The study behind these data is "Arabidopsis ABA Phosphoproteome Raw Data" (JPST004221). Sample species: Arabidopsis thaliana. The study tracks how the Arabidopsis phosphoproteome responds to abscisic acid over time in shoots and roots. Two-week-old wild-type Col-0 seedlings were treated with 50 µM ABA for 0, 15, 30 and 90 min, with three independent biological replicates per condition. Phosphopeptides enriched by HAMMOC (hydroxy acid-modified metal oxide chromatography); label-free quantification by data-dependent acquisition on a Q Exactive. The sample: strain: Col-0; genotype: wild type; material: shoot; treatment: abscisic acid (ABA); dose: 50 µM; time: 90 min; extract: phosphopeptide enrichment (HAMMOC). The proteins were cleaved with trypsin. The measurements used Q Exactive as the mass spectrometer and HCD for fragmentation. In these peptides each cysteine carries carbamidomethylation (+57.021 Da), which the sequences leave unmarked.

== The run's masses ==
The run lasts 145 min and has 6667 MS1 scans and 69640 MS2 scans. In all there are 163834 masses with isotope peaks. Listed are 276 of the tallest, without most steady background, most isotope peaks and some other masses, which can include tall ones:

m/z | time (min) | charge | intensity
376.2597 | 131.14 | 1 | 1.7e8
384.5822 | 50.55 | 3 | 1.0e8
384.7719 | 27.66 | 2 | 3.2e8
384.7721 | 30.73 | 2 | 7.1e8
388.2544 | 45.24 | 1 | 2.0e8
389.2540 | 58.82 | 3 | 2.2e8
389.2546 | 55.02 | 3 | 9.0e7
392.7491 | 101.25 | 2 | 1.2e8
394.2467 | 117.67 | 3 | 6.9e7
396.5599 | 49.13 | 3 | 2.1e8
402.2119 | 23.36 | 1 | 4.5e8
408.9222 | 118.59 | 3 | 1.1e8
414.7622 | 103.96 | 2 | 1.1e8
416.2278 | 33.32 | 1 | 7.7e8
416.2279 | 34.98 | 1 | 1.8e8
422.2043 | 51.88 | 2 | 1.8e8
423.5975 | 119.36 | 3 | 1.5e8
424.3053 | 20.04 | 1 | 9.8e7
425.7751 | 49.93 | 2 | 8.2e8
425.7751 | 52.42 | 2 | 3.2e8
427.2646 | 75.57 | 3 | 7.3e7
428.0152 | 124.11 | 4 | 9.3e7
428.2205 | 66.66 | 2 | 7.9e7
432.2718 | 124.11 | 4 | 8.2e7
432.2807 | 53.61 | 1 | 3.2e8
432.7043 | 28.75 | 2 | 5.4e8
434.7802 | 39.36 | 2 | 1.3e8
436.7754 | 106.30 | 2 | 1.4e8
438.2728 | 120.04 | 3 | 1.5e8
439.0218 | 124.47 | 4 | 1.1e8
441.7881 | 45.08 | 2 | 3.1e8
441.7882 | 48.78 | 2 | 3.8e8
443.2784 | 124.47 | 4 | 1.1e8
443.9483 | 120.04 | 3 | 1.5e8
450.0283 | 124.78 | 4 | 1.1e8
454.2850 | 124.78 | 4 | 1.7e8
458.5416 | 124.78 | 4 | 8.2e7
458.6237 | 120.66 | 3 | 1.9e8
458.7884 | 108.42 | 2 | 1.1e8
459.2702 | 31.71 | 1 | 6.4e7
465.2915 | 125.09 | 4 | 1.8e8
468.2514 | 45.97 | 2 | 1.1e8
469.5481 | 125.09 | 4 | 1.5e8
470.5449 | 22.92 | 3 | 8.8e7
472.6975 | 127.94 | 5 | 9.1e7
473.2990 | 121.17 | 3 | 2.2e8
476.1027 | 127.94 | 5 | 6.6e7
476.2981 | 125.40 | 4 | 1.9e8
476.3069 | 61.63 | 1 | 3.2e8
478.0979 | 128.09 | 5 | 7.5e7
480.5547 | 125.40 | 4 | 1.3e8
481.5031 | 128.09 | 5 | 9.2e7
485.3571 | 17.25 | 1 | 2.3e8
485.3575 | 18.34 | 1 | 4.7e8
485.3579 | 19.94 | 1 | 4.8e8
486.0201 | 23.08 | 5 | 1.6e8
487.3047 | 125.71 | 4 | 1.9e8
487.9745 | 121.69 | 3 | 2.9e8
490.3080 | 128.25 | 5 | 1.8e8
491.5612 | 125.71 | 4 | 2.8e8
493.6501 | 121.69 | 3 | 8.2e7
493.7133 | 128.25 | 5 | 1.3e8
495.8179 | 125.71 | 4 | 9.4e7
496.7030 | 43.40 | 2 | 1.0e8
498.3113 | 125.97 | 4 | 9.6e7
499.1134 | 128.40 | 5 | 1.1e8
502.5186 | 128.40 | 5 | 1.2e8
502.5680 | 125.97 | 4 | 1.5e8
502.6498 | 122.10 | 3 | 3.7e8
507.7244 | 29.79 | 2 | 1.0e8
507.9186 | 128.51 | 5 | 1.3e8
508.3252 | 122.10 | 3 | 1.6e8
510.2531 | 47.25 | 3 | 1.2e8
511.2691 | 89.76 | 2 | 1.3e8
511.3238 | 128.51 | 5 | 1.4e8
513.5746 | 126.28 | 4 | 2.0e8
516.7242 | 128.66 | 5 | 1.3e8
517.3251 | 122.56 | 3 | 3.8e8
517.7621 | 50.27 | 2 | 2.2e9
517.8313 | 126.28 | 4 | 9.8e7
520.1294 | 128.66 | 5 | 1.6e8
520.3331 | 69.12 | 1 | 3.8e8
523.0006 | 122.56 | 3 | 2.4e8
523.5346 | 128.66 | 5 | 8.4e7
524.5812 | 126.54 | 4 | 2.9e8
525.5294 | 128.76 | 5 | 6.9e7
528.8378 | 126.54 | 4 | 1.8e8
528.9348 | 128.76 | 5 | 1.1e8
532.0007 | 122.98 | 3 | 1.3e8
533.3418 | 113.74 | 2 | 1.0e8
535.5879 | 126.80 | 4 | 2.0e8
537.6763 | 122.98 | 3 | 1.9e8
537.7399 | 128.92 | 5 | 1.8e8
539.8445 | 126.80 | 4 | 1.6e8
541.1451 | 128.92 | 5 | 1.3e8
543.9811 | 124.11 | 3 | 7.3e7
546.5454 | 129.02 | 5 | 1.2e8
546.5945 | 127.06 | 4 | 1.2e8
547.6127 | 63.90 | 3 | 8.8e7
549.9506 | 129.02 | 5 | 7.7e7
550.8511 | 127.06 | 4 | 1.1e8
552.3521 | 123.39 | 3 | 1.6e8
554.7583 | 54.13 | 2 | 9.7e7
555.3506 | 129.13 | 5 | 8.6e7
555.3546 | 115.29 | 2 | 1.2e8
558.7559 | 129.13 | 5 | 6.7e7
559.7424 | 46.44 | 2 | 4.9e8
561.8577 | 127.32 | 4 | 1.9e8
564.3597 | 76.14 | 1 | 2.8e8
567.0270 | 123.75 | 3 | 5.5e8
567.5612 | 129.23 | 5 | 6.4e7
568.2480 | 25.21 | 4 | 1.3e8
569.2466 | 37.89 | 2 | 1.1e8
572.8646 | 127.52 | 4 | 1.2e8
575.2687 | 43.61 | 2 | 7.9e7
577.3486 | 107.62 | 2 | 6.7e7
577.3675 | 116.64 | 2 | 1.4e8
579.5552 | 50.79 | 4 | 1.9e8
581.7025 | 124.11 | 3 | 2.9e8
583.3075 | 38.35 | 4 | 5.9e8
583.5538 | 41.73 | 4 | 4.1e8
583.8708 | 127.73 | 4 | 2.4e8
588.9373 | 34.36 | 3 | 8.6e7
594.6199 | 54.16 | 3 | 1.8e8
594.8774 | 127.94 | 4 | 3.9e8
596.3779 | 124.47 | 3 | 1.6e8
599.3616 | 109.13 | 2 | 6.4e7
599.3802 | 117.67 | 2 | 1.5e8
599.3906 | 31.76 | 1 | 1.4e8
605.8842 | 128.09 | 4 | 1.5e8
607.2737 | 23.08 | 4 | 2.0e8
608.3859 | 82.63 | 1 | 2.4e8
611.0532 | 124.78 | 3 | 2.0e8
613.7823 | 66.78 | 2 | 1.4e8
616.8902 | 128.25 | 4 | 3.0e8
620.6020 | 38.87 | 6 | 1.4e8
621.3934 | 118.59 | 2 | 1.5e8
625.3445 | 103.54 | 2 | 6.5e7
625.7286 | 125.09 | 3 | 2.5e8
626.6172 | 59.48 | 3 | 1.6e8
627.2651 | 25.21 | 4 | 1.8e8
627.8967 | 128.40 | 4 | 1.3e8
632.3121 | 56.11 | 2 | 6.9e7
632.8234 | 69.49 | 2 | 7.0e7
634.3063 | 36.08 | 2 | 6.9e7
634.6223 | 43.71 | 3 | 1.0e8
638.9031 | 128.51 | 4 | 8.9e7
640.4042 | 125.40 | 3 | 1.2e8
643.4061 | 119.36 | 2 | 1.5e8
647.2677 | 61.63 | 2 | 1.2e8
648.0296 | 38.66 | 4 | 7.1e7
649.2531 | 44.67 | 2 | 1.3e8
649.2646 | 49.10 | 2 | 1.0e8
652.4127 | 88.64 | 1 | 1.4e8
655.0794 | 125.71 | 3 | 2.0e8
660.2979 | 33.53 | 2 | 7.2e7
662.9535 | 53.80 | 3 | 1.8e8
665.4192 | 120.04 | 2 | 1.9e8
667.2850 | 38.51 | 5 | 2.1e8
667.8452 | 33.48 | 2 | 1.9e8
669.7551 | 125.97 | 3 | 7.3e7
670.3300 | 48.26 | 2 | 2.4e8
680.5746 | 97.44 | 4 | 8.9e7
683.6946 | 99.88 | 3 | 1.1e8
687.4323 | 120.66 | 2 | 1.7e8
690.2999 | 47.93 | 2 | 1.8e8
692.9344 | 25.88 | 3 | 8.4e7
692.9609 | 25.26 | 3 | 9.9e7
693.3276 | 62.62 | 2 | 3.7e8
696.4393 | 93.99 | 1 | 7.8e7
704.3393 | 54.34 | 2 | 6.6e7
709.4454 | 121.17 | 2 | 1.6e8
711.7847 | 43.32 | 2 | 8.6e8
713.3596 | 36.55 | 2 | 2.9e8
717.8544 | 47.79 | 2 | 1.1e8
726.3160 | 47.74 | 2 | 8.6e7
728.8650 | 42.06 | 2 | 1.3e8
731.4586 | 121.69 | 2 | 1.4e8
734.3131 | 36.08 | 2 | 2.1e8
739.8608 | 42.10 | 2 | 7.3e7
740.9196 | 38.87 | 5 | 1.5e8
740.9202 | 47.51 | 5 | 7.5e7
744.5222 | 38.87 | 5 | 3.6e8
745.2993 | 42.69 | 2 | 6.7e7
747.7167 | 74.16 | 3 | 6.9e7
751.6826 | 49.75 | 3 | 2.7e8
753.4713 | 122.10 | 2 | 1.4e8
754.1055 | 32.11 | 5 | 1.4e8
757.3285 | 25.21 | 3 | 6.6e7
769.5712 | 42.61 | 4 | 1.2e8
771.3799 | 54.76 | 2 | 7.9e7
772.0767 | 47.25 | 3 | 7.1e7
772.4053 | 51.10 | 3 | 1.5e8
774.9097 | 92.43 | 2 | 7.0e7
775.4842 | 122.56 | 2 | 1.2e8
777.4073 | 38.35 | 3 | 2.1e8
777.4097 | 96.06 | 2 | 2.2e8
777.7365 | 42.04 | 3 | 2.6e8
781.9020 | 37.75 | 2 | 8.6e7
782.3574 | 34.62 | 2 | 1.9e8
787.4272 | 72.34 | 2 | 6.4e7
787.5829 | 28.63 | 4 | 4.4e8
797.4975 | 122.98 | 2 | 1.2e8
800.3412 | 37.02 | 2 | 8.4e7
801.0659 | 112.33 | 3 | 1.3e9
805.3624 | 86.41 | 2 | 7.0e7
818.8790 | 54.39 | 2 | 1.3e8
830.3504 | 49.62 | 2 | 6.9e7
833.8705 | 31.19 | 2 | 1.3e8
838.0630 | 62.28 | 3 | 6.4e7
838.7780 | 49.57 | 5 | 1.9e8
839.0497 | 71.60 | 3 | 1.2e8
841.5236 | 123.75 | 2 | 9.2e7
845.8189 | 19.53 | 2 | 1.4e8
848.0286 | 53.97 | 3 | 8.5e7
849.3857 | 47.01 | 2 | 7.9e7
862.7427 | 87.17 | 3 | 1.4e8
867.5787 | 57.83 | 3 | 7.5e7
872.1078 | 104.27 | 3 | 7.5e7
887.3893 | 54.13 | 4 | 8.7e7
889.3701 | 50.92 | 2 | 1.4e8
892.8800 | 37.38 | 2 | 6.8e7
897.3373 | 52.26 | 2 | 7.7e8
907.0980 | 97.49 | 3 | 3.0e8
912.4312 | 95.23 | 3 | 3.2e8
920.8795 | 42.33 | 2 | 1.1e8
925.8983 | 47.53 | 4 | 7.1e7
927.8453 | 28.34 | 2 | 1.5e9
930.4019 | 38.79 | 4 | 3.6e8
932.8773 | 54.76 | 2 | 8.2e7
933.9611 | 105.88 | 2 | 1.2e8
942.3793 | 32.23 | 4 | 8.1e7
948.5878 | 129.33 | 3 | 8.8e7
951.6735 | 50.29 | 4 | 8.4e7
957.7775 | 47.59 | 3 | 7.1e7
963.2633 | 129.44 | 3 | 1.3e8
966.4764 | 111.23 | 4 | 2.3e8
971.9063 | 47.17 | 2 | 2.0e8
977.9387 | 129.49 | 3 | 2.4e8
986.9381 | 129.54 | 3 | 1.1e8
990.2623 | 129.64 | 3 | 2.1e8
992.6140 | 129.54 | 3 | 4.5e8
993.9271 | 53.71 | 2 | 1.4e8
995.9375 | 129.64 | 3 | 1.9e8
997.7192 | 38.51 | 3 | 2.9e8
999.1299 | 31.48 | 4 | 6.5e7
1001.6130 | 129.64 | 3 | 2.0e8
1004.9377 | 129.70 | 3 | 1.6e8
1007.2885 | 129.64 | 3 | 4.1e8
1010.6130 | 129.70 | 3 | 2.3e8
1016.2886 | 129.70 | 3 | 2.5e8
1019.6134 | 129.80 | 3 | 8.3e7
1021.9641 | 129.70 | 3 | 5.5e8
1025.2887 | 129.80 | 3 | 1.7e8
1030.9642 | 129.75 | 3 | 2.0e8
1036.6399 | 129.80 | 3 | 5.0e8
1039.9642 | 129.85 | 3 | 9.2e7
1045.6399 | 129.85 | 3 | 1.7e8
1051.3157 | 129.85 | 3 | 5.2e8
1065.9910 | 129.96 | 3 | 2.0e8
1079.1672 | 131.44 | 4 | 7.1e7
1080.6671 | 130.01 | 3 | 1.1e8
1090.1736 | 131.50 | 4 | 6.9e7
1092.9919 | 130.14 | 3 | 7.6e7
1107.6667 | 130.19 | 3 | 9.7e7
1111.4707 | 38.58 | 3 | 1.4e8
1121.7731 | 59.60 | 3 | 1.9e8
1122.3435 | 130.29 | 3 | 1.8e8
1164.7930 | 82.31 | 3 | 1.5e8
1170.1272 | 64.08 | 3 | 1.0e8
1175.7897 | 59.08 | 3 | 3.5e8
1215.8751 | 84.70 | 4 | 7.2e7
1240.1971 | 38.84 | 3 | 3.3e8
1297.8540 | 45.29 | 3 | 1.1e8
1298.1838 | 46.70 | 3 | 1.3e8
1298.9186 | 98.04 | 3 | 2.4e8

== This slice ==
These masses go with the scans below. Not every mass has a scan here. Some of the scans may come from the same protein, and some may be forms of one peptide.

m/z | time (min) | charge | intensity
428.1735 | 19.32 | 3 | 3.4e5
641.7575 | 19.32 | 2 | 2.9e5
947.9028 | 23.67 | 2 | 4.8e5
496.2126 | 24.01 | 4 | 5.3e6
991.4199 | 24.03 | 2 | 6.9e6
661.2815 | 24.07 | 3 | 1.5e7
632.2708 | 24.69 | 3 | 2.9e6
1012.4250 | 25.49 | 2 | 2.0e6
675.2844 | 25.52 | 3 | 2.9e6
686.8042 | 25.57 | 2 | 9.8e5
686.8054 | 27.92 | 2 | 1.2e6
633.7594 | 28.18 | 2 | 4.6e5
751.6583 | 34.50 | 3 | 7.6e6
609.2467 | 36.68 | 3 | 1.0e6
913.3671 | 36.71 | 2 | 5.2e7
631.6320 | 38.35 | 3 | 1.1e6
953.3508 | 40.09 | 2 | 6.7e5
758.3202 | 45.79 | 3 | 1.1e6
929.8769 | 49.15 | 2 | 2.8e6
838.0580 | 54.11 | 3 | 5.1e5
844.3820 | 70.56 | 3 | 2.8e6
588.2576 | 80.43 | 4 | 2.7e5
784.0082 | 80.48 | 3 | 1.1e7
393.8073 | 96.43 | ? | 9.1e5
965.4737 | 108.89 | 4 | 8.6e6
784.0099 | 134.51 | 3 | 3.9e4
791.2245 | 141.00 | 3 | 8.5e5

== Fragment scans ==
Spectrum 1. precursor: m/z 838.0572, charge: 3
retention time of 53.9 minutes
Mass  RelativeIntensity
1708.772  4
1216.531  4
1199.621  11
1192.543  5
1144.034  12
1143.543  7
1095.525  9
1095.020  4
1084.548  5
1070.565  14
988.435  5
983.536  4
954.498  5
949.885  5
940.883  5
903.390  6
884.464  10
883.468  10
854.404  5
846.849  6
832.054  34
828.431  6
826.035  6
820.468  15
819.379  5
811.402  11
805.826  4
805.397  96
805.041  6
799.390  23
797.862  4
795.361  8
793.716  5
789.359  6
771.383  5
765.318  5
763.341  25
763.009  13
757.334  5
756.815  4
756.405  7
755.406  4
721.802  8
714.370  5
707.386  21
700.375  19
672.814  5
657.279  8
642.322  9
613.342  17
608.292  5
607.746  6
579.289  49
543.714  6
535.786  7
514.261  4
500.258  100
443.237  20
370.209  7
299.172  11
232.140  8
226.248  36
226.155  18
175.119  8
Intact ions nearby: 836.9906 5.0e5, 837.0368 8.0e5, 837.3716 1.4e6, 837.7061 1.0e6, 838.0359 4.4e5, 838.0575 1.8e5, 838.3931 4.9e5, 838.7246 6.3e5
What it could be:
1) KPS[Phospho]YGRSDDQVESYIKPSYGR, 55%
2) KPSYGRS[Phospho]DDQVESYIKPSYGR, 40%
Matched peaks (first sequence): y(1) (175.119), b(2) (226.155), y(2) (232.140), y(9)++ (535.786), b(9)++ (543.714), y(5) (579.289), b(10)++ (607.746), b(11)-H3PO4++ (608.292), b(11)++ (657.279), b(12)-H3PO4++ (672.814), y(6) (707.386), b(12)++ (721.802), y(19)+++ (763.009), y(19)+++ isotope (763.341), b(13)++ (765.318), y(13)++ (771.383), y(20)+++ (795.361), b(14)-H3PO4++ (797.862), parent-H3PO4+++ (805.397), y(7) (820.468), parent-H2O+++ (832.054), b(14)++ (846.849), b(15)-H3PO4++ (854.404), b(15)++ (903.390), y(8) (983.536), y(9) (1070.565), y(19)-H3PO4++ (1095.020), y(19)-H3PO4++ isotope (1095.525), y(20)-H3PO4++ (1143.543), y(20)++ (1192.543)

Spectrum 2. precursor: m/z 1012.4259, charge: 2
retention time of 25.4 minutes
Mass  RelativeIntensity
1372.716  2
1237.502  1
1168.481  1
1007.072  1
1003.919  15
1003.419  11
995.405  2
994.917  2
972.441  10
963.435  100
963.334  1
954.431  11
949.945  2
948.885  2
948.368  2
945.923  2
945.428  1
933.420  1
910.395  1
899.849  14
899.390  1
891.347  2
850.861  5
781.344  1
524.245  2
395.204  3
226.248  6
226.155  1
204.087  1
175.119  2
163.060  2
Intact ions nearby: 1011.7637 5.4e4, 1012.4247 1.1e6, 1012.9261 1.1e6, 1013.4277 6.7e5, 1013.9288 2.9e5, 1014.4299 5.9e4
What it could be:
1) KPSYGRS[Phospho]EEEQEEGYR, 85%
2) KPS[Phospho]YGRSEEEQEEGYR, 15%
Matched peaks (first sequence): y(1) (175.119), b(2) (226.155), y(3) (395.204), y(4) (524.245), y(6) (781.344), y(14)-H3PO4++ (850.861), y(14)-NH3++ (891.347), y(15)-H3PO4++ (899.390), y(14)++ (899.849), y(7) (910.395), y(15)++ (948.368), parent-H3PO4++ (963.435), parent-H2O++ (1003.419), parent-NH3++ (1003.919), y(9) (1168.481), y(10)-H3PO4 (1237.502)

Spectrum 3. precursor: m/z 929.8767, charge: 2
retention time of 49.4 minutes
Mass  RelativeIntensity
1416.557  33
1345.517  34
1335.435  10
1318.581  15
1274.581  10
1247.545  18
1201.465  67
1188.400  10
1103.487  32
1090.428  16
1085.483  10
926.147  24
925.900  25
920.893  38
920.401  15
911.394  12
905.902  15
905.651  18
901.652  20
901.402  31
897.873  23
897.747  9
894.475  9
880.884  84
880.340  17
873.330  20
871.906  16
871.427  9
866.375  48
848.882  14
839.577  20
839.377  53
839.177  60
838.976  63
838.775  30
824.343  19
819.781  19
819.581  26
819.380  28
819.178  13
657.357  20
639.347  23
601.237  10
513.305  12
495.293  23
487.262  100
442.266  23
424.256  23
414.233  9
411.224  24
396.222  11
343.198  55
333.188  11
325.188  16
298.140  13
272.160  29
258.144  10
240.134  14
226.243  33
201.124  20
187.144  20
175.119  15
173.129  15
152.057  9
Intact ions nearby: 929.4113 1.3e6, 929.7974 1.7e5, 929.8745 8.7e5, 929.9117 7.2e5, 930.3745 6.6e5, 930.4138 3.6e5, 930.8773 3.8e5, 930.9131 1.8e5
What it could be:
1) LPAEIM[Oxidation]GEDS[Phospho]EEEGTR, 90%
Matched peaks: y(1) (175.119), y(3) (333.188), b(4) (411.224), y(15)-H3PO4++ (824.343), y(15)++ (873.330), parent-H3PO4++ (880.884), parent-CH4SO++ (897.873), y(10)-H3PO4 (1090.428), y(10) (1188.400), y(11) (1335.435)

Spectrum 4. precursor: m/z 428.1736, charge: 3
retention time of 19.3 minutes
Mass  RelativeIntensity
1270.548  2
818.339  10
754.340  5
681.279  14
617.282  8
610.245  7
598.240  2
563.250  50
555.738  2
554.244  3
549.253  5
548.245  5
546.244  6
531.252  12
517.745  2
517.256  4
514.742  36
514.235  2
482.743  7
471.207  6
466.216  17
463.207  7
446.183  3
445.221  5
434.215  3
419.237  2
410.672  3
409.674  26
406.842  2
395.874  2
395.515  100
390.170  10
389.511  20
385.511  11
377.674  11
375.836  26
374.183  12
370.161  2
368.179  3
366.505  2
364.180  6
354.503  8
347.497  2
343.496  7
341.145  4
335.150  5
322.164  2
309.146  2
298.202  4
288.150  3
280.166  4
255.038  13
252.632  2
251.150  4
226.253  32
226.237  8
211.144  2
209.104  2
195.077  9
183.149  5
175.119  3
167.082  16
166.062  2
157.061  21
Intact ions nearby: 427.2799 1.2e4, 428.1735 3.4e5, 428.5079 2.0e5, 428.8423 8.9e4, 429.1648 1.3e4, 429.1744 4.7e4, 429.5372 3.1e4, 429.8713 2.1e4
What it could be:
1) SS[Phospho]PIHAM[Oxidation]QCR, 98%
Matched peaks: b(2)-H3PO4 (157.061), y(1) (175.119), int PI-CO (183.149), int HA (209.104), int PI (211.144), int IH (251.150), b(5)-H3PO4++ (252.632), b(2) (255.038), b(6)-H3PO4++ (288.150), y(5)-CH4SO++ (309.146), y(2) (335.150), y(5)++ (341.145), y(8)+++ (343.496), y(6)-CH4SO++ (377.674), parent-H3PO4+++ (395.515), parent-CH4SO+++ (406.842), y(6)++ (409.674), int PIHA (419.237), y(7)-CH4SO++ (434.215), y(3)-NH3 (446.183), y(3) (463.207), y(7)++ (466.216), y(8)-CH4SO++ (482.743), y(8)++ (514.742), y(4)-CH4SO (546.244), y(9)-H3PO4++ (549.253), y(9)++ (598.240), y(4) (610.245), y(5)-CH4SO (617.282), y(5) (681.279), y(6)-CH4SO (754.340), y(6) (818.339)

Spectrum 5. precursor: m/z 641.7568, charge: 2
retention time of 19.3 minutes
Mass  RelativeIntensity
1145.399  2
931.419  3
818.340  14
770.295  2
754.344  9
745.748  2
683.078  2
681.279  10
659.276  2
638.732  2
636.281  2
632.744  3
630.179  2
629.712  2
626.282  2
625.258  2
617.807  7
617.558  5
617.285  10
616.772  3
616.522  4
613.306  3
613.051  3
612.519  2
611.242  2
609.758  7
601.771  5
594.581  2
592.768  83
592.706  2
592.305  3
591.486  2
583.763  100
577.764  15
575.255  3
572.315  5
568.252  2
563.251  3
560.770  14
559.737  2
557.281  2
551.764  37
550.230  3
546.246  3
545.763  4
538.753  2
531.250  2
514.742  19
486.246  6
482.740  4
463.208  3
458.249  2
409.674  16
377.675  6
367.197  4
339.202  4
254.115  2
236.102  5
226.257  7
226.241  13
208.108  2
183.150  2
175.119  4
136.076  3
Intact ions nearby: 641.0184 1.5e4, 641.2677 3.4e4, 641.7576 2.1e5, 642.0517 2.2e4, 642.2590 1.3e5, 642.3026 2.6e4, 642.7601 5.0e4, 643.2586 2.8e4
The same neutral mass as scan 4, in a different charge state and at about the same time. A modification may sit on another residue here, which would move the fragments between the two sites. The peaks in common include scan 4's y(1), y(3), y(5), y(6), y(6)++ and y(8)++.
What it could be:
1) S[Phospho]SPIHAM[Oxidation]QCR, 60%
2) SS[Phospho]PIHAM[Oxidation]QCR, 40%
Matched peaks (first sequence): y(1) (175.119), b(3)-H3PO4 (254.115), b(4)-H3PO4 (367.197), y(6)-CH4SO++ (377.675), y(6)++ (409.674), y(3) (463.208), y(8)-CH4SO++ (482.740), y(8)++ (514.742), y(4)-CH4SO (546.246), parent-H3PO4++ (592.768), parent-CH4SO++ (609.758), y(5)-CH4SO (617.285), y(5) (681.279), y(6)-CH4SO (754.344), y(6) (818.340), y(7) (931.419)

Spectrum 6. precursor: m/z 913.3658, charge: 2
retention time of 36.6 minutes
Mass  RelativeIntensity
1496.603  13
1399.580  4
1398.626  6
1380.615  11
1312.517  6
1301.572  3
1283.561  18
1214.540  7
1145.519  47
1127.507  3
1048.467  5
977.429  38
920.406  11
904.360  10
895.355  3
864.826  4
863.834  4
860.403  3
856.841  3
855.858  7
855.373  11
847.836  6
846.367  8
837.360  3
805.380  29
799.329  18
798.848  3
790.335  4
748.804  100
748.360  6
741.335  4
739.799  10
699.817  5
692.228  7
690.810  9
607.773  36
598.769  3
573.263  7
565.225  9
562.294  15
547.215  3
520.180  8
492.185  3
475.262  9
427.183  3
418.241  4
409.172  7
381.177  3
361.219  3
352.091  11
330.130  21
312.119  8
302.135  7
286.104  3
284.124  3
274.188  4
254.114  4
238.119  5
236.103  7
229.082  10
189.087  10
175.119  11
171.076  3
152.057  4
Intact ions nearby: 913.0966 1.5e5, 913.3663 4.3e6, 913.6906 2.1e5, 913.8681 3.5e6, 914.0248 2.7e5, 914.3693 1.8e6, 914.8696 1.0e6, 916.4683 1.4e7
What it could be:
1) [Acetyl]-ADTPSS[Phospho]PAGDGGESGGSVR, 99%
Matched peaks: y(1) (175.119), b(2) (229.082), y(2) (274.188), a(3) (302.135), b(3)-H2O (312.119), b(3) (330.130), int PSS[Phospho] (352.091), y(3) (361.219), b(4)-H2O (409.172), y(4) (418.241), b(4) (427.183), y(5) (475.262), int PSS[Phospho]PA (520.180), y(6) (562.294), y(13)++ (573.263), y(14)-H3PO4++ (607.773), y(16)-H3PO4++ (699.817), y(16)-H2O++ (739.799), y(8) (748.360), y(16)++ (748.804), y(17)++ (799.329), y(9) (805.380), y(18)-H2O++ (847.836), y(18)++ (856.841), parent-H2O++ (904.360), y(10) (920.406), y(11) (977.429), y(12) (1048.467), y(13)-H2O (1127.507), y(13) (1145.519), y(14)-H3PO4 (1214.540), y(15)-H3PO4 (1301.572), y(14) (1312.517), y(16)-H3PO4 (1398.626), y(16) (1496.603)

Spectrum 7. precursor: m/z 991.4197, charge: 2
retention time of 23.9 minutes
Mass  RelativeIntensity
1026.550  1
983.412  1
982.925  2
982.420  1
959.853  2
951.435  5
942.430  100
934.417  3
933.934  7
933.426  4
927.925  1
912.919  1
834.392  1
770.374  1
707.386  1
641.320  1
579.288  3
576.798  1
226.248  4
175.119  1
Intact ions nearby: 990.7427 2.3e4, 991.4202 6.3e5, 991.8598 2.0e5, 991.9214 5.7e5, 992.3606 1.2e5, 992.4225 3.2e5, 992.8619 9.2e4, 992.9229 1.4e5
What it could be:
1) SEEQEEGS[Phospho]YRKPSYGR, 90%
Matched peaks: y(1) (175.119), y(10)-H3PO4++ (576.798), y(5) (579.288), y(11)-H3PO4++ (641.320), y(6) (707.386), y(14)-H3PO4++ (834.392), parent-H3PO4++ (942.430), parent-H2O++ (982.420), parent-H2O++ isotope (982.925), y(8) (1026.550)

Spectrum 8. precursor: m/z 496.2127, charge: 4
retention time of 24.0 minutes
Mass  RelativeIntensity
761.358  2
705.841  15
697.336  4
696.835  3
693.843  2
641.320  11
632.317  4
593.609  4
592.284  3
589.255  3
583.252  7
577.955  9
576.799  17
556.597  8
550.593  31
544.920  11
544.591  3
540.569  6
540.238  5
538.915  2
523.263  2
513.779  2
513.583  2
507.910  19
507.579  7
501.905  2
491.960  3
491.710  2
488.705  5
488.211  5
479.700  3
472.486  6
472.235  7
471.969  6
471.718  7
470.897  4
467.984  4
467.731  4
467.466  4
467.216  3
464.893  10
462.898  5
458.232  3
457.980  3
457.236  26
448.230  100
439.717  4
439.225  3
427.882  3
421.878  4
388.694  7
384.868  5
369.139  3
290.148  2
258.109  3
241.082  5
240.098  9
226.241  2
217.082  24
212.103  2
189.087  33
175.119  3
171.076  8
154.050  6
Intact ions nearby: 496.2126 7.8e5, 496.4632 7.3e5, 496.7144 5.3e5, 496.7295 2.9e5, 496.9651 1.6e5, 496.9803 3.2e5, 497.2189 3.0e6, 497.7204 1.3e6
What it could be:
1) SEEQEEGS[Phospho]YRKPSYGR, 80%
2) SEEQEEGSYRKPS[Phospho]YGR, 5%
Matched peaks (first sequence): y(1) (175.119), a(2) (189.087), b(2) (217.082), y(5)++ (290.148), parent-H3PO4++++ (471.718), parent-H3PO4++++ isotope (471.969), parent-H2O++++ (491.710), parent-NH3++++ (491.960), y(8)++ (513.779), y(10)-H3PO4++ (576.799), y(14)+++ (589.255), y(11)-H3PO4++ (641.320), y(12)-H3PO4++ (705.841)

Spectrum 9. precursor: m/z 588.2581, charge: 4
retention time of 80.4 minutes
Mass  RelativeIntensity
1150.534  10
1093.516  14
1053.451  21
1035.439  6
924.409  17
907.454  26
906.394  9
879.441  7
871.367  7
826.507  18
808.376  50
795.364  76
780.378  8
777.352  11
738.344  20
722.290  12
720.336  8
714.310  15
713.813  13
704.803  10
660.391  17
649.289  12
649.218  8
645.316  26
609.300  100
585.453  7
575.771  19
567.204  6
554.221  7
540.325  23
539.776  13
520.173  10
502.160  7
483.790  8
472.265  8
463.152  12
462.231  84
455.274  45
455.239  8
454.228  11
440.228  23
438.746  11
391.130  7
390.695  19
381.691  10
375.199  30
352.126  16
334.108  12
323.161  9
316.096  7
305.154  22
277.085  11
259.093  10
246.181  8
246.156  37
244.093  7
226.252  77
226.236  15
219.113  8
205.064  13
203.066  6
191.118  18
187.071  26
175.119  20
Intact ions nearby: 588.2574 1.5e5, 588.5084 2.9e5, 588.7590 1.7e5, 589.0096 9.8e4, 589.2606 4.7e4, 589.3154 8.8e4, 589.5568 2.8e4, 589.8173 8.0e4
What it could be:
1) AFVHW[Trp->Kynurenin]YVGEGM[Oxidation]EEGEFSEAR, 90%
Matched peaks: y(1) (175.119), int GE (187.071), a(2) (191.118), int GM[Oxidation] (205.064), b(2) (219.113), int GEG (244.093), y(2) (246.156), int EE (259.093), int M[Oxidation]E (277.085), y(5)++ (305.154), int EGM[Oxidation]-H2O (316.096), b(5)++ (323.161), int EGM[Oxidation] (334.108), y(3) (375.199), int GEGM[Oxidation] (391.130), b(7)++ (454.228), b(4) (455.239), y(4) (462.231), int EGM[Oxidation]E (463.152), b(10)++ (575.771), y(5) (609.300), b(5) (645.316), b(11)++ (649.289), b(12)-H2O++ (704.803), b(12)++ (713.813), b(12)++ isotope (714.310), y(6)-H2O (720.336), y(13)++ (722.290), y(6) (738.344), y(7)-H2O (777.352), y(7) (795.364), b(6) (808.376), b(15)++ (871.367), y(8)-H2O (906.394), b(7) (907.454), y(8) (924.409), y(9)-H2O (1035.439), y(9) (1053.451), b(9) (1093.516), b(10) (1150.534)

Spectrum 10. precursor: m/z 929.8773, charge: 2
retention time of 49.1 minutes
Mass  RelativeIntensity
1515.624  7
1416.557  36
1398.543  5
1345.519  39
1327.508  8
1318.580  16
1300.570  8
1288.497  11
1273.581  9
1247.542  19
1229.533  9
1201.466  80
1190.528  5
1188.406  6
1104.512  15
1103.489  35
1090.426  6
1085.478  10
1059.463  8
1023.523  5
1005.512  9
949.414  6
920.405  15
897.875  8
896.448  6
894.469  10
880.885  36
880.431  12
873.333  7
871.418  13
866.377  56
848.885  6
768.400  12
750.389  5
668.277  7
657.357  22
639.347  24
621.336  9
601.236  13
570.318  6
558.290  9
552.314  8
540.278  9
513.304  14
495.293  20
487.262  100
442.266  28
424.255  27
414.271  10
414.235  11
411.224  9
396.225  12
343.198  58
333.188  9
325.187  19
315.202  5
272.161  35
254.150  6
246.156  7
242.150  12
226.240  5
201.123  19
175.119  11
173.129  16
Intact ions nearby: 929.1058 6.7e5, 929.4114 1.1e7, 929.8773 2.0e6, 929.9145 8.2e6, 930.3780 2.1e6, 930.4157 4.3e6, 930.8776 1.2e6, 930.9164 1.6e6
Same precursor as scan 3 and at about the same time. Shared peaks include scan 3's b(4), y(1), y(3), y(10) and y(15)++.
What it could be:
1) LPAEIM[Oxidation]GEDS[Phospho]EEEGTR, 85%
Matched peaks: y(1) (175.119), y(3) (333.188), b(4) (411.224), y(15)++ (873.333), parent-H3PO4++ (880.885), parent-CH4SO++ (897.875), y(10)-H3PO4 (1090.426), y(10) (1188.406)

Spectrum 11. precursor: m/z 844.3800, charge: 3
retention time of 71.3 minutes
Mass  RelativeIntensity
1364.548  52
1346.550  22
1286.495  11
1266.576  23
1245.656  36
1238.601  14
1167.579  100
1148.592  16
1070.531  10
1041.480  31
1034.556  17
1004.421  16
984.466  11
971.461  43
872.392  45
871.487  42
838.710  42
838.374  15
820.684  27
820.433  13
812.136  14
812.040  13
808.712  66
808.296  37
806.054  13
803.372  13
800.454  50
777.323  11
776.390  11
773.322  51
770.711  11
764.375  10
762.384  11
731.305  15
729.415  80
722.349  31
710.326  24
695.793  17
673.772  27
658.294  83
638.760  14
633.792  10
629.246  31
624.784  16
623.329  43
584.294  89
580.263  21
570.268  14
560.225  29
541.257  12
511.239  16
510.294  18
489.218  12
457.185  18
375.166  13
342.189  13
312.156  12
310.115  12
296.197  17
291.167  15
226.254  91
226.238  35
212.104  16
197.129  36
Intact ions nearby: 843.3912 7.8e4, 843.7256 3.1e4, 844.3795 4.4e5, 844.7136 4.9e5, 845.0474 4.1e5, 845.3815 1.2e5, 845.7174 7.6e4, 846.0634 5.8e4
What it could be: no confident match

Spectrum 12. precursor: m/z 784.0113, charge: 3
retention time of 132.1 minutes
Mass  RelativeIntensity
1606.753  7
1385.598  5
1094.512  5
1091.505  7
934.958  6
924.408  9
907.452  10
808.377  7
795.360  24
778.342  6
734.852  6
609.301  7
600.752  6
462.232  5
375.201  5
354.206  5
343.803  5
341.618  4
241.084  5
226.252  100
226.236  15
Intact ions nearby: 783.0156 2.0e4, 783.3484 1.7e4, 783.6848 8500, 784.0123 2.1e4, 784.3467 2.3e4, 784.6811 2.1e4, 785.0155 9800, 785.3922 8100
What it could be:
1) AFVHW[Trp->Kynurenin]YVGEGM[Oxidation]EEGEFSEAR, 35%
Matched peaks: y(3) (375.201), y(4) (462.232), y(10)++ (600.752), y(5) (609.301), b(13)++ (778.342), y(7) (795.360), b(6) (808.377), b(7) (907.452), y(8) (924.408)

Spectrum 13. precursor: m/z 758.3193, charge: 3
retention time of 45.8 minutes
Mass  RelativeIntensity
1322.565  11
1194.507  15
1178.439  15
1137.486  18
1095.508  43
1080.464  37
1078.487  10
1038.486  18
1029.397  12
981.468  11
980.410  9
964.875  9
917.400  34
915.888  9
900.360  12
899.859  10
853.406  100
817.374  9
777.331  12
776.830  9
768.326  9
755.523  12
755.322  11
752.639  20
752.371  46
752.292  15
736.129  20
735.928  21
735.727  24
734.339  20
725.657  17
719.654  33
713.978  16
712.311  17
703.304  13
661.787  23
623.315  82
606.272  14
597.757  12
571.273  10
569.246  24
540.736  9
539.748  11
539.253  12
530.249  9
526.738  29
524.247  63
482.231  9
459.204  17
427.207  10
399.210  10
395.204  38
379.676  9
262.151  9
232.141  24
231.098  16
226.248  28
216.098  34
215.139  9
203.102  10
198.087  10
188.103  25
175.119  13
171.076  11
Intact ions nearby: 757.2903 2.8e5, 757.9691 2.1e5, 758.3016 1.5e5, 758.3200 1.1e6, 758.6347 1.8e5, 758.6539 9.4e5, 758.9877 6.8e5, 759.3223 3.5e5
What it could be:
1) KPESEYGS[Phospho]GYGGQTEVEYGR, 98%
Matched peaks: y(1) (175.119), int TE-CO (203.102), int TE (231.098), y(2) (232.141), y(3) (395.204), y(7)++ (427.207), b(9)-H3PO4++ (459.204), y(8)-H2O++ (482.231), y(4) (524.247), y(10)-H2O++ (539.253), y(10)-NH3++ (539.748), b(10)-H3PO4++ (540.736), b(11)-H3PO4++ (569.246), b(5) (571.273), b(12)-H3PO4++ (597.757), y(5) (623.315), b(13)-H3PO4++ (661.787), b(14)-H3PO4++ (712.311), parent-H3PO4+++ (725.657), b(6) (734.339), b(14)-H2O++ (752.292), parent-NH3+++ (752.639), b(15)-H3PO4++ (776.830), b(15)-H3PO4++ isotope (777.331), y(7) (853.406), b(9)-H3PO4 (917.400), y(8) (981.468), y(9) (1038.486), y(10)-NH3 (1078.487), b(10)-H3PO4 (1080.464), y(10) (1095.508), b(11)-H3PO4 (1137.486), b(10) (1178.439), b(12)-H3PO4 (1194.507), b(13)-H3PO4 (1322.565)

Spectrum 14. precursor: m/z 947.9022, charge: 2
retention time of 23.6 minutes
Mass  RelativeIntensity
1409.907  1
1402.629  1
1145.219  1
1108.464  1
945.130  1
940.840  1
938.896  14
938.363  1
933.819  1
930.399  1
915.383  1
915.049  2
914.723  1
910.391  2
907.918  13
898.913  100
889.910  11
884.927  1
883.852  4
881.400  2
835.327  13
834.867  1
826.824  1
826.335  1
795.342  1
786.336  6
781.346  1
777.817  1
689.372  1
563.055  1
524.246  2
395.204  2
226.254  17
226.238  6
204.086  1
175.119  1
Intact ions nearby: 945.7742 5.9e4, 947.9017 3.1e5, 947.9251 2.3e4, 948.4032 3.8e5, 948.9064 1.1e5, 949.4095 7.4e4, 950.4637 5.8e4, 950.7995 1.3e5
What it could be:
1) KPSYGRS[Phospho]EEQEEGYR, 98%
Matched peaks: y(1) (175.119), y(3) (395.204), y(4) (524.246), b(6) (689.372), y(6) (781.346), y(13)-H3PO4++ (786.336), y(14)-H3PO4++ (834.867), y(13)++ (835.327), y(14)++ (883.852), parent-H3PO4++ (898.913), y(7) (910.391), parent-H2O++ (938.896), b(12)-H3PO4 (1402.629)

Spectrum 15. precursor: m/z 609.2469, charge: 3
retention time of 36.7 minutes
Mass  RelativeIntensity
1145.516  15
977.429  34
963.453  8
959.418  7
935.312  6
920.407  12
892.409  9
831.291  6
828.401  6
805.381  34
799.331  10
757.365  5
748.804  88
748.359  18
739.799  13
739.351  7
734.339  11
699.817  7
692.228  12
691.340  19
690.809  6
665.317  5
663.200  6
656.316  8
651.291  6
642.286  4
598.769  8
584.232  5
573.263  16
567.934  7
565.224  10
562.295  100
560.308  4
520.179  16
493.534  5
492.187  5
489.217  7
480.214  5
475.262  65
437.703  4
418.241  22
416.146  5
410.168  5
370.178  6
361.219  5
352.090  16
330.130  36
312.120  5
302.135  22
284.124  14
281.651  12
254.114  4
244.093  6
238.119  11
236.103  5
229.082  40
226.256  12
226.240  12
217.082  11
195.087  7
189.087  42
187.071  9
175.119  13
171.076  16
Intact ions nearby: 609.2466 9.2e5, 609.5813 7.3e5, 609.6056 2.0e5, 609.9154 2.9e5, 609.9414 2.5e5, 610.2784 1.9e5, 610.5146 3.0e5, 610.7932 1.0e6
The same neutral mass as scan 6, in a different charge state and at about the same time. Shared peaks include scan 6's y(8), y(9), y(10), y(11), y(13), y(13)++, y(16)++ and y(17)++.
What it could be:
1) [Acetyl]-ADTPSS[Phospho]PAGDGGESGGSVR, 95%
Matched peaks: y(1) (175.119), int GE (187.071), int DT-CO (189.087), int DT (217.082), b(2) (229.082), int AGD (244.093), y(6)++ (281.651), a(3) (302.135), b(3)-H2O (312.120), b(3) (330.130), int PSS[Phospho] (352.090), y(3) (361.219), y(4) (418.241), y(5) (475.262), y(11)-H2O++ (480.214), y(11)++ (489.217), int PSS[Phospho]PA (520.179), y(6) (562.295), y(13)++ (573.263), y(15)-H3PO4++ (651.291), b(6)-H2O (663.200), y(7) (691.340), y(16)-H3PO4++ (699.817), y(16)-H2O++ (739.799), y(8) (748.359), y(16)++ (748.804), y(17)++ (799.331), y(9) (805.381), b(8)-H2O (831.291), y(10) (920.407), y(11)-H2O (959.418), y(11) (977.429), y(13) (1145.516)

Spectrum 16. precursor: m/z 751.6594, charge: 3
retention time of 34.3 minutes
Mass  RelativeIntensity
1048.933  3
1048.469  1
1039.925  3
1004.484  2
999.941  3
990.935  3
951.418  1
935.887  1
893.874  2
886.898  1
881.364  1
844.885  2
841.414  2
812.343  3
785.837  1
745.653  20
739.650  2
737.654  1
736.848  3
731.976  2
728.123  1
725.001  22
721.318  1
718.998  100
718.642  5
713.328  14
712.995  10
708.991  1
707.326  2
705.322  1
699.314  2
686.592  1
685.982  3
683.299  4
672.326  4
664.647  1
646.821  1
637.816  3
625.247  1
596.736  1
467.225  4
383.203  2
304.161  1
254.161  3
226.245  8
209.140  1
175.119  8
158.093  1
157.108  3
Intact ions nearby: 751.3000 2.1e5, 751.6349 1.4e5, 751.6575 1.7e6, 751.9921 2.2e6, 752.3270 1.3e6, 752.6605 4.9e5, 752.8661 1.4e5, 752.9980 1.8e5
What it could be:
1) RPESGLGSGYGGRS[Phospho]ESEYER, 99%
Matched peaks: y(1)-H2O (157.108), y(1)-NH3 (158.093), y(1) (175.119), b(2) (254.161), y(2) (304.161), b(3) (383.203), y(3) (467.225), y(9)++ (596.736), y(10)++ (625.247), b(13)++ (637.816), b(14)-H3PO4++ (672.326), y(5) (683.299), parent-H3PO4+++ (718.998), b(14)++ (721.318), b(15)-H3PO4++ (736.848), parent-H2O+++ (745.653), b(15)++ (785.837), y(6) (812.343), b(9) (841.414), b(17)-H3PO4++ (844.885), y(7)-H3PO4 (881.364), y(17)-H3PO4++ (886.898), b(17)++ (893.874), y(17)++ (935.887), y(18)-H3PO4++ (951.418), b(19)-H3PO4++ (990.935), y(19)-H3PO4++ (999.941), b(10) (1004.484), b(19)++ (1039.925), y(19)++ (1048.933)

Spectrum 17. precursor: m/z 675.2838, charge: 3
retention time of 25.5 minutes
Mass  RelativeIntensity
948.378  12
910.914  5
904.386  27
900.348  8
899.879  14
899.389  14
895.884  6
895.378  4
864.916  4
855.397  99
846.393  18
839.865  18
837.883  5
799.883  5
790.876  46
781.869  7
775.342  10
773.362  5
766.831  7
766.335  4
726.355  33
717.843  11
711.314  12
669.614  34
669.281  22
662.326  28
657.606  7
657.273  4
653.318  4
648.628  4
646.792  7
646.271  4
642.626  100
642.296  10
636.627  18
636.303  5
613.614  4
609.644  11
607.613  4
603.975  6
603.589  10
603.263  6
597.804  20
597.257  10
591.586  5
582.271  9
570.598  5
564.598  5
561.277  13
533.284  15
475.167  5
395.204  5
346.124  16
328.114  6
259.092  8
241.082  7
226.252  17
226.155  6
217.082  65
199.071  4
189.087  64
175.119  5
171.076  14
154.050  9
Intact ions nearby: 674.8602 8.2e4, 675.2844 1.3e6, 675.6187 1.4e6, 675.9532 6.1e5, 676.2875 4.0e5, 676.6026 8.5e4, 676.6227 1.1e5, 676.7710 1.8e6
What it could be:
1) SEEEQEEGYRKPS[Phospho]YGR, 99%
Matched peaks: y(1) (175.119), a(2) (189.087), b(2)-H2O (199.071), b(2) (217.082), int KP (226.155), int EE-H2O (241.082), int EE (259.092), b(3)-H2O (328.114), b(3) (346.124), y(3) (395.204), b(4) (475.167), y(9)-H3PO4++ (533.284), y(5)-H3PO4 (561.277), y(9)++ (582.271), y(10)-H3PO4++ (597.804), y(14)+++ (603.263), parent-H3PO4+++ (642.626), y(15)+++ (646.271), y(10)++ (646.792), y(11)-H3PO4++ (662.326), parent-H2O+++ (669.281), parent-NH3+++ (669.614), y(11)++ (711.314), y(12)-H3PO4++ (726.355), b(13)-H3PO4++ (766.335), y(12)-NH3++ (766.831), y(12)++ (775.342), y(13)-H3PO4++ (790.876), y(13)++ (839.865), y(14)-H3PO4++ (855.397), y(14)-H2O++ (895.378), y(14)-H2O++ isotope (895.884), y(14)++ (904.386)

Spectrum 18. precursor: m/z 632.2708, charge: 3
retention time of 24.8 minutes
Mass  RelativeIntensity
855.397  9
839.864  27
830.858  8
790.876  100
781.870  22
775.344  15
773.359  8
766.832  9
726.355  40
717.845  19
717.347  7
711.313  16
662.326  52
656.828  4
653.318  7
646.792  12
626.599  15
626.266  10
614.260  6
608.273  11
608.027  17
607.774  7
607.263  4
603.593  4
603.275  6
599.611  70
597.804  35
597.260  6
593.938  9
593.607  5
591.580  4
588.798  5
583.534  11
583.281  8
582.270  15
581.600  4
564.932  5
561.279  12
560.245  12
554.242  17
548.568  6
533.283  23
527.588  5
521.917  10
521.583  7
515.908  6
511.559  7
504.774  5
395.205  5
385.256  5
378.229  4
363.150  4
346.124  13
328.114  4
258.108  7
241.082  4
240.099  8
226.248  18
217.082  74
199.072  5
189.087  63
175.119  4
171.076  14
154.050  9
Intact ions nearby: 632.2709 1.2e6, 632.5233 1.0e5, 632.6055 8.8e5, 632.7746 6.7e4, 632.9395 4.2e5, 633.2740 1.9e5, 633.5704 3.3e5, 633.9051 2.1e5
What it could be:
1) SEEQEEGYRKPS[Phospho]YGR, 99%
Matched peaks: y(1) (175.119), a(2) (189.087), b(2)-H2O (199.072), b(2) (217.082), int EQ-H2O (240.099), int EQ (258.108), b(3)-H2O (328.114), b(3) (346.124), y(3) (395.205), y(8)-H3PO4++ (504.774), y(9)-H3PO4++ (533.283), y(13)+++ (560.245), y(5)-H3PO4 (561.279), y(9)++ (582.270), y(10)-H3PO4++ (597.804), parent-H3PO4+++ (599.611), parent-H2O+++ (626.266), parent-NH3+++ (626.599), y(10)++ (646.792), y(11)-H3PO4++ (662.326), y(11)++ (711.313), y(12)-H3PO4++ (726.355), y(12)-NH3++ (766.832), y(12)++ (775.344), y(13)-H3PO4++ (790.876), y(13)-H2O++ (830.858), y(13)++ (839.864), y(14)-H3PO4++ (855.397)

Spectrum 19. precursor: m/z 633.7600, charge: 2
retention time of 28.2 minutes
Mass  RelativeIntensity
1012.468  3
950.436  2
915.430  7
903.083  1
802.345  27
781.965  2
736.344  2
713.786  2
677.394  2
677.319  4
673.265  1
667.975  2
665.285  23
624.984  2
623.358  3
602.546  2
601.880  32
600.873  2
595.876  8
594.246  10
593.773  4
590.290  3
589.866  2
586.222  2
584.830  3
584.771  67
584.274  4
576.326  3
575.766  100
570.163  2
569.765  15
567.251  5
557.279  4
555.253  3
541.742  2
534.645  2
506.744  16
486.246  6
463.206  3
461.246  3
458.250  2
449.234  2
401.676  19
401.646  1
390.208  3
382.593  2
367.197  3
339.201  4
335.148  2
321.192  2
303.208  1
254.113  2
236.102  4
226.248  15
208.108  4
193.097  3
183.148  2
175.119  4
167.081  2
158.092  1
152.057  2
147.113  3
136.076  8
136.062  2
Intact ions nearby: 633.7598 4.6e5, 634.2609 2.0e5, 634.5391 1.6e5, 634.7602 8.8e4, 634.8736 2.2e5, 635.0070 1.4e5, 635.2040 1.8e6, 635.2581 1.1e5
Relative to scan 4, this peptide measures about 15.99 Da lighter. Recurring here: scan 4's y(1), y(2) and y(3). Shifted by that mass, divided by the ion's charge: that scan's y(4) to 594.246, y(5) to 665.285, y(6) to 802.345, y(6)++ to 401.676, y(8)++ to 506.744.
What it could be:
1) SS[Phospho]PIHAMQCR, 55%
2) S[Phospho]SPIHAMQCR, 40%
Matched peaks (first sequence): y(1)-NH3 (158.092), y(1) (175.119), b(3)-H3PO4 (254.113), y(2) (335.148), b(4)-H3PO4 (367.197), y(6)++ (401.676), y(3) (463.206), y(8)++ (506.744), parent-H3PO4++ (584.771), y(4) (594.246), y(5) (665.285), b(6) (673.265), y(6) (802.345), y(7) (915.430), y(8) (1012.468)

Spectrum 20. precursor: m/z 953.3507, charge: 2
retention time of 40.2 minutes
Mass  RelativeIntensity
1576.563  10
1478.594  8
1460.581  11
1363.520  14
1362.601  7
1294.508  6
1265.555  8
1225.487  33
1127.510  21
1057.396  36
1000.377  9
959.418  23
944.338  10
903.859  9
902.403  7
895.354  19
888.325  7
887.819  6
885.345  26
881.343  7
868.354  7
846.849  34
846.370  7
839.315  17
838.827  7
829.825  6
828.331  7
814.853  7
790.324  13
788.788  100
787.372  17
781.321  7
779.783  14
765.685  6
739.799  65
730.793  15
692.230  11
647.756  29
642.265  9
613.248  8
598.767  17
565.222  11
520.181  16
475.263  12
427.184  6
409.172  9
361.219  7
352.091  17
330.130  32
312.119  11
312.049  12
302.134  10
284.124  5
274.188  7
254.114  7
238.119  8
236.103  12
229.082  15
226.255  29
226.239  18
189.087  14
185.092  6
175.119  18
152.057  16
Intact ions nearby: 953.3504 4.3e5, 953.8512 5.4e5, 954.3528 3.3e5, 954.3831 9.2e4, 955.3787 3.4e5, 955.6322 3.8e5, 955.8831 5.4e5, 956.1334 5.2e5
Against scan 15, this peptide measures about 79.97 Da heavier. Recurring here: that scan's b(2), b(3), y(1), y(3) and y(5). Shifted by that mass: that scan's y(6) to 642.265, y(8) to 828.331, y(9) to 885.345, y(10) to 1000.377, y(11) to 1057.396.
What it could be:
1) [Acetyl]-ADTPSS[Phospho]PAGDGGES[Phospho]GGSVR, 98%
Matched peaks: y(1) (175.119), int PS (185.092), b(2) (229.082), y(2) (274.188), a(3) (302.134), b(3)-H2O (312.119), b(3) (330.130), int PSS[Phospho] (352.091), y(3) (361.219), b(4)-H2O (409.172), b(4) (427.184), y(5) (475.263), int PSS[Phospho]PA (520.181), y(13)++ (613.248), y(6) (642.265), y(14)-H3PO4++ (647.756), y(16)-H3PO4++ (739.799), y(16)-H2O++ (779.783), y(9)-H3PO4 (787.372), y(16)++ (788.788), y(17)-H3PO4++ (790.324), y(8) (828.331), y(17)++ (839.315), y(9) (885.345), y(18)-H2O++ (887.819), b(9)-H2O (888.325), y(10)-H3PO4 (902.403), parent-H2O++ (944.338), y(11)-H3PO4 (959.418), y(10) (1000.377), y(11) (1057.396), y(13)-H3PO4 (1127.510), y(13) (1225.487), y(14)-H3PO4 (1294.508), y(16)-H3PO4 (1478.594), y(16) (1576.563)

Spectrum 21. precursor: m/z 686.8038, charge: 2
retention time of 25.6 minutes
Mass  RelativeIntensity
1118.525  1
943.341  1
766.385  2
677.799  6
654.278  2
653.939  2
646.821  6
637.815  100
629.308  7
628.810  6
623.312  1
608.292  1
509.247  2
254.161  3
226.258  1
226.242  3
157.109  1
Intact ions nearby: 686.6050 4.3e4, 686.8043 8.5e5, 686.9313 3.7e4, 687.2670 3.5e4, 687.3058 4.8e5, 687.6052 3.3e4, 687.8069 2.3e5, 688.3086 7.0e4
What it could be:
1) RPESGLGS[Phospho]GYGGR, 55%
2) RPES[Phospho]GLGSGYGGR, 30%
Matched peaks (first sequence): y(1)-H2O (157.109), b(2) (254.161), y(5) (509.247), b(6)-NH3 (623.312), parent-H3PO4++ (637.815), parent-H2O++ (677.799), b(8)-H3PO4 (766.385), y(12)-H3PO4 (1118.525)

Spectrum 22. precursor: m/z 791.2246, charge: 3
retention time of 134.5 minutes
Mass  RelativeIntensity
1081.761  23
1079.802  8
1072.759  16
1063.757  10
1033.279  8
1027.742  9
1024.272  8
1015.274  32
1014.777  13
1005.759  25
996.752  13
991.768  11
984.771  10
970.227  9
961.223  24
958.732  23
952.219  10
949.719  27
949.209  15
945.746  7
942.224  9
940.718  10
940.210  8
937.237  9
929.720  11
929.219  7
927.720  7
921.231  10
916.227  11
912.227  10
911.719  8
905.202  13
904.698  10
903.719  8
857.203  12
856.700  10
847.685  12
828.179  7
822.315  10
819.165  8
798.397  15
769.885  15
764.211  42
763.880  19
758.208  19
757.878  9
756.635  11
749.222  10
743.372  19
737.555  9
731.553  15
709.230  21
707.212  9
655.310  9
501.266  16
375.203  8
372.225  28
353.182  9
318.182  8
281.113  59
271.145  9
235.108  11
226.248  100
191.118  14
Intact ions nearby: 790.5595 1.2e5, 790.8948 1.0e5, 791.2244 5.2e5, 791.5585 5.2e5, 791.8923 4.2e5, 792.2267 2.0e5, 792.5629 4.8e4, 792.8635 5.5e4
What it could be: unassigned

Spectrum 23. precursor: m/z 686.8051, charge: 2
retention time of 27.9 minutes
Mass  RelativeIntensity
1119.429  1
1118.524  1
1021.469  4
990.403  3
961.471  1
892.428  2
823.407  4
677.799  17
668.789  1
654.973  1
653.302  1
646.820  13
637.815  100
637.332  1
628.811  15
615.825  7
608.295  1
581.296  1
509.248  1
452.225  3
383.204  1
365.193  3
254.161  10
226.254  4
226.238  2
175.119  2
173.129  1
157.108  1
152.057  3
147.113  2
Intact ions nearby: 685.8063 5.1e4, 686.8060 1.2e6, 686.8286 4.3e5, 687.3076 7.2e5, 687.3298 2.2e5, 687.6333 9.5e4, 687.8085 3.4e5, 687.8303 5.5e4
Relative to scan 16, the neutral mass is about 880.36 Da lighter. Shared peaks include that scan's b(2), b(3) and y(1).
What it could be:
1) RPES[Phospho]GLGSGYGGR, 95%
Matched peaks: y(1)-H2O (157.108), y(1) (175.119), b(2) (254.161), b(3)-H2O (365.193), b(3) (383.204), y(4) (452.225), y(5) (509.248), parent-H3PO4++ (637.815), y(7) (653.302), parent-H2O++ (677.799), y(9) (823.407), y(10)-H3PO4 (892.428), y(10) (990.403), y(11)-H3PO4 (1021.469), y(12)-H3PO4 (1118.524)

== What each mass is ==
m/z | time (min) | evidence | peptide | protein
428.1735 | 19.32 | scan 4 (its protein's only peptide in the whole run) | SS[Phospho]PIHAM[Oxidation]QCR | DRM2 (rests on one peptide)
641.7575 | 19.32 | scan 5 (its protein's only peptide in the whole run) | S[Phospho]SPIHAM[Oxidation]QCR (site uncertain) | DRM2 (rests on one peptide)
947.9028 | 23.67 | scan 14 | KPSYGRS[Phospho]EEQEEGYR | At5g39570
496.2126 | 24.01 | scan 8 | SEEQEEGS[Phospho]YRKPSYGR (site uncertain) | At5g39570
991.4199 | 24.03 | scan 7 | SEEQEEGS[Phospho]YRKPSYGR | At5g39570
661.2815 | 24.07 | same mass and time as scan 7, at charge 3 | SEEQEEGS[Phospho]YRKPSYGR | At5g39570
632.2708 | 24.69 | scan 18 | SEEQEEGYRKPS[Phospho]YGR | At5g39570
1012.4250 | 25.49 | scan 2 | KPSYGRS[Phospho]EEEQEEGYR (site uncertain) | At5g39570
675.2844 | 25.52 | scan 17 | SEEEQEEGYRKPS[Phospho]YGR | At5g39570
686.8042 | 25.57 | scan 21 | RPESGLGS[Phospho]GYGGR (site uncertain) | At5g39570
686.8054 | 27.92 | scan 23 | RPES[Phospho]GLGSGYGGR | At5g39570
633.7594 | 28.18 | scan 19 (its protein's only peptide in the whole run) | SS[Phospho]PIHAMQCR (site uncertain) | DRM2 (rests on one peptide)
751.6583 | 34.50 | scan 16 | RPESGLGSGYGGRS[Phospho]ESEYER | At5g39570
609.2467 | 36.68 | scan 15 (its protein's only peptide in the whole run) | [Acetyl]-ADTPSS[Phospho]PAGDGGESGGSVR | NFYB1 (rests on one peptide)
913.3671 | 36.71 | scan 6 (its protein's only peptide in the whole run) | [Acetyl]-ADTPSS[Phospho]PAGDGGESGGSVR | NFYB1 (rests on one peptide)
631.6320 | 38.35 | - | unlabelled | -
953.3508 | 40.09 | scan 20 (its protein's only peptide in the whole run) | [Acetyl]-ADTPSS[Phospho]PAGDGGES[Phospho]GGSVR | NFYB1 (rests on one peptide)
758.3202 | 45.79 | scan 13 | KPESEYGS[Phospho]GYGGQTEVEYGR | At5g39570
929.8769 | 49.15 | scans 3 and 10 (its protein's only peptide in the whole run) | LPAEIM[Oxidation]GEDS[Phospho]EEEGTR | At5g25040 (rests on one peptide)
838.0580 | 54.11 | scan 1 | KPS[Phospho]YGRSDDQVESYIKPSYGR (site uncertain) | At5g39570
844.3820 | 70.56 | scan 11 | unlabelled | -
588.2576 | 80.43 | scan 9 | AFVHW[Trp->Kynurenin]YVGEGM[Oxidation]EEGEFSEAR | TUBA2 (or a close relative)
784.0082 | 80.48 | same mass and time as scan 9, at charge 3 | AFVHW[Trp->Kynurenin]YVGEGM[Oxidation]EEGEFSEAR | TUBA2 (or a close relative)
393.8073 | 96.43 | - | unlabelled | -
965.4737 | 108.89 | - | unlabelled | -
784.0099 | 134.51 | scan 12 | AFVHW[Trp->Kynurenin]YVGEGM[Oxidation]EEGEFSEAR (only a guess) | TUBA2 (or a close relative), if the peptide is right
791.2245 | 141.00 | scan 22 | unlabelled | -

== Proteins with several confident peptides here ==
- Scans 1, 2, 7, 8, 13, 14, 16, 17, 18, 21 and 23: 9 peptides of Uncharacterized protein At5g39570 (At5g39570, Q9FKA5). These scans cover residues 119-138, 173-213 and 238-290 of its 381 residues.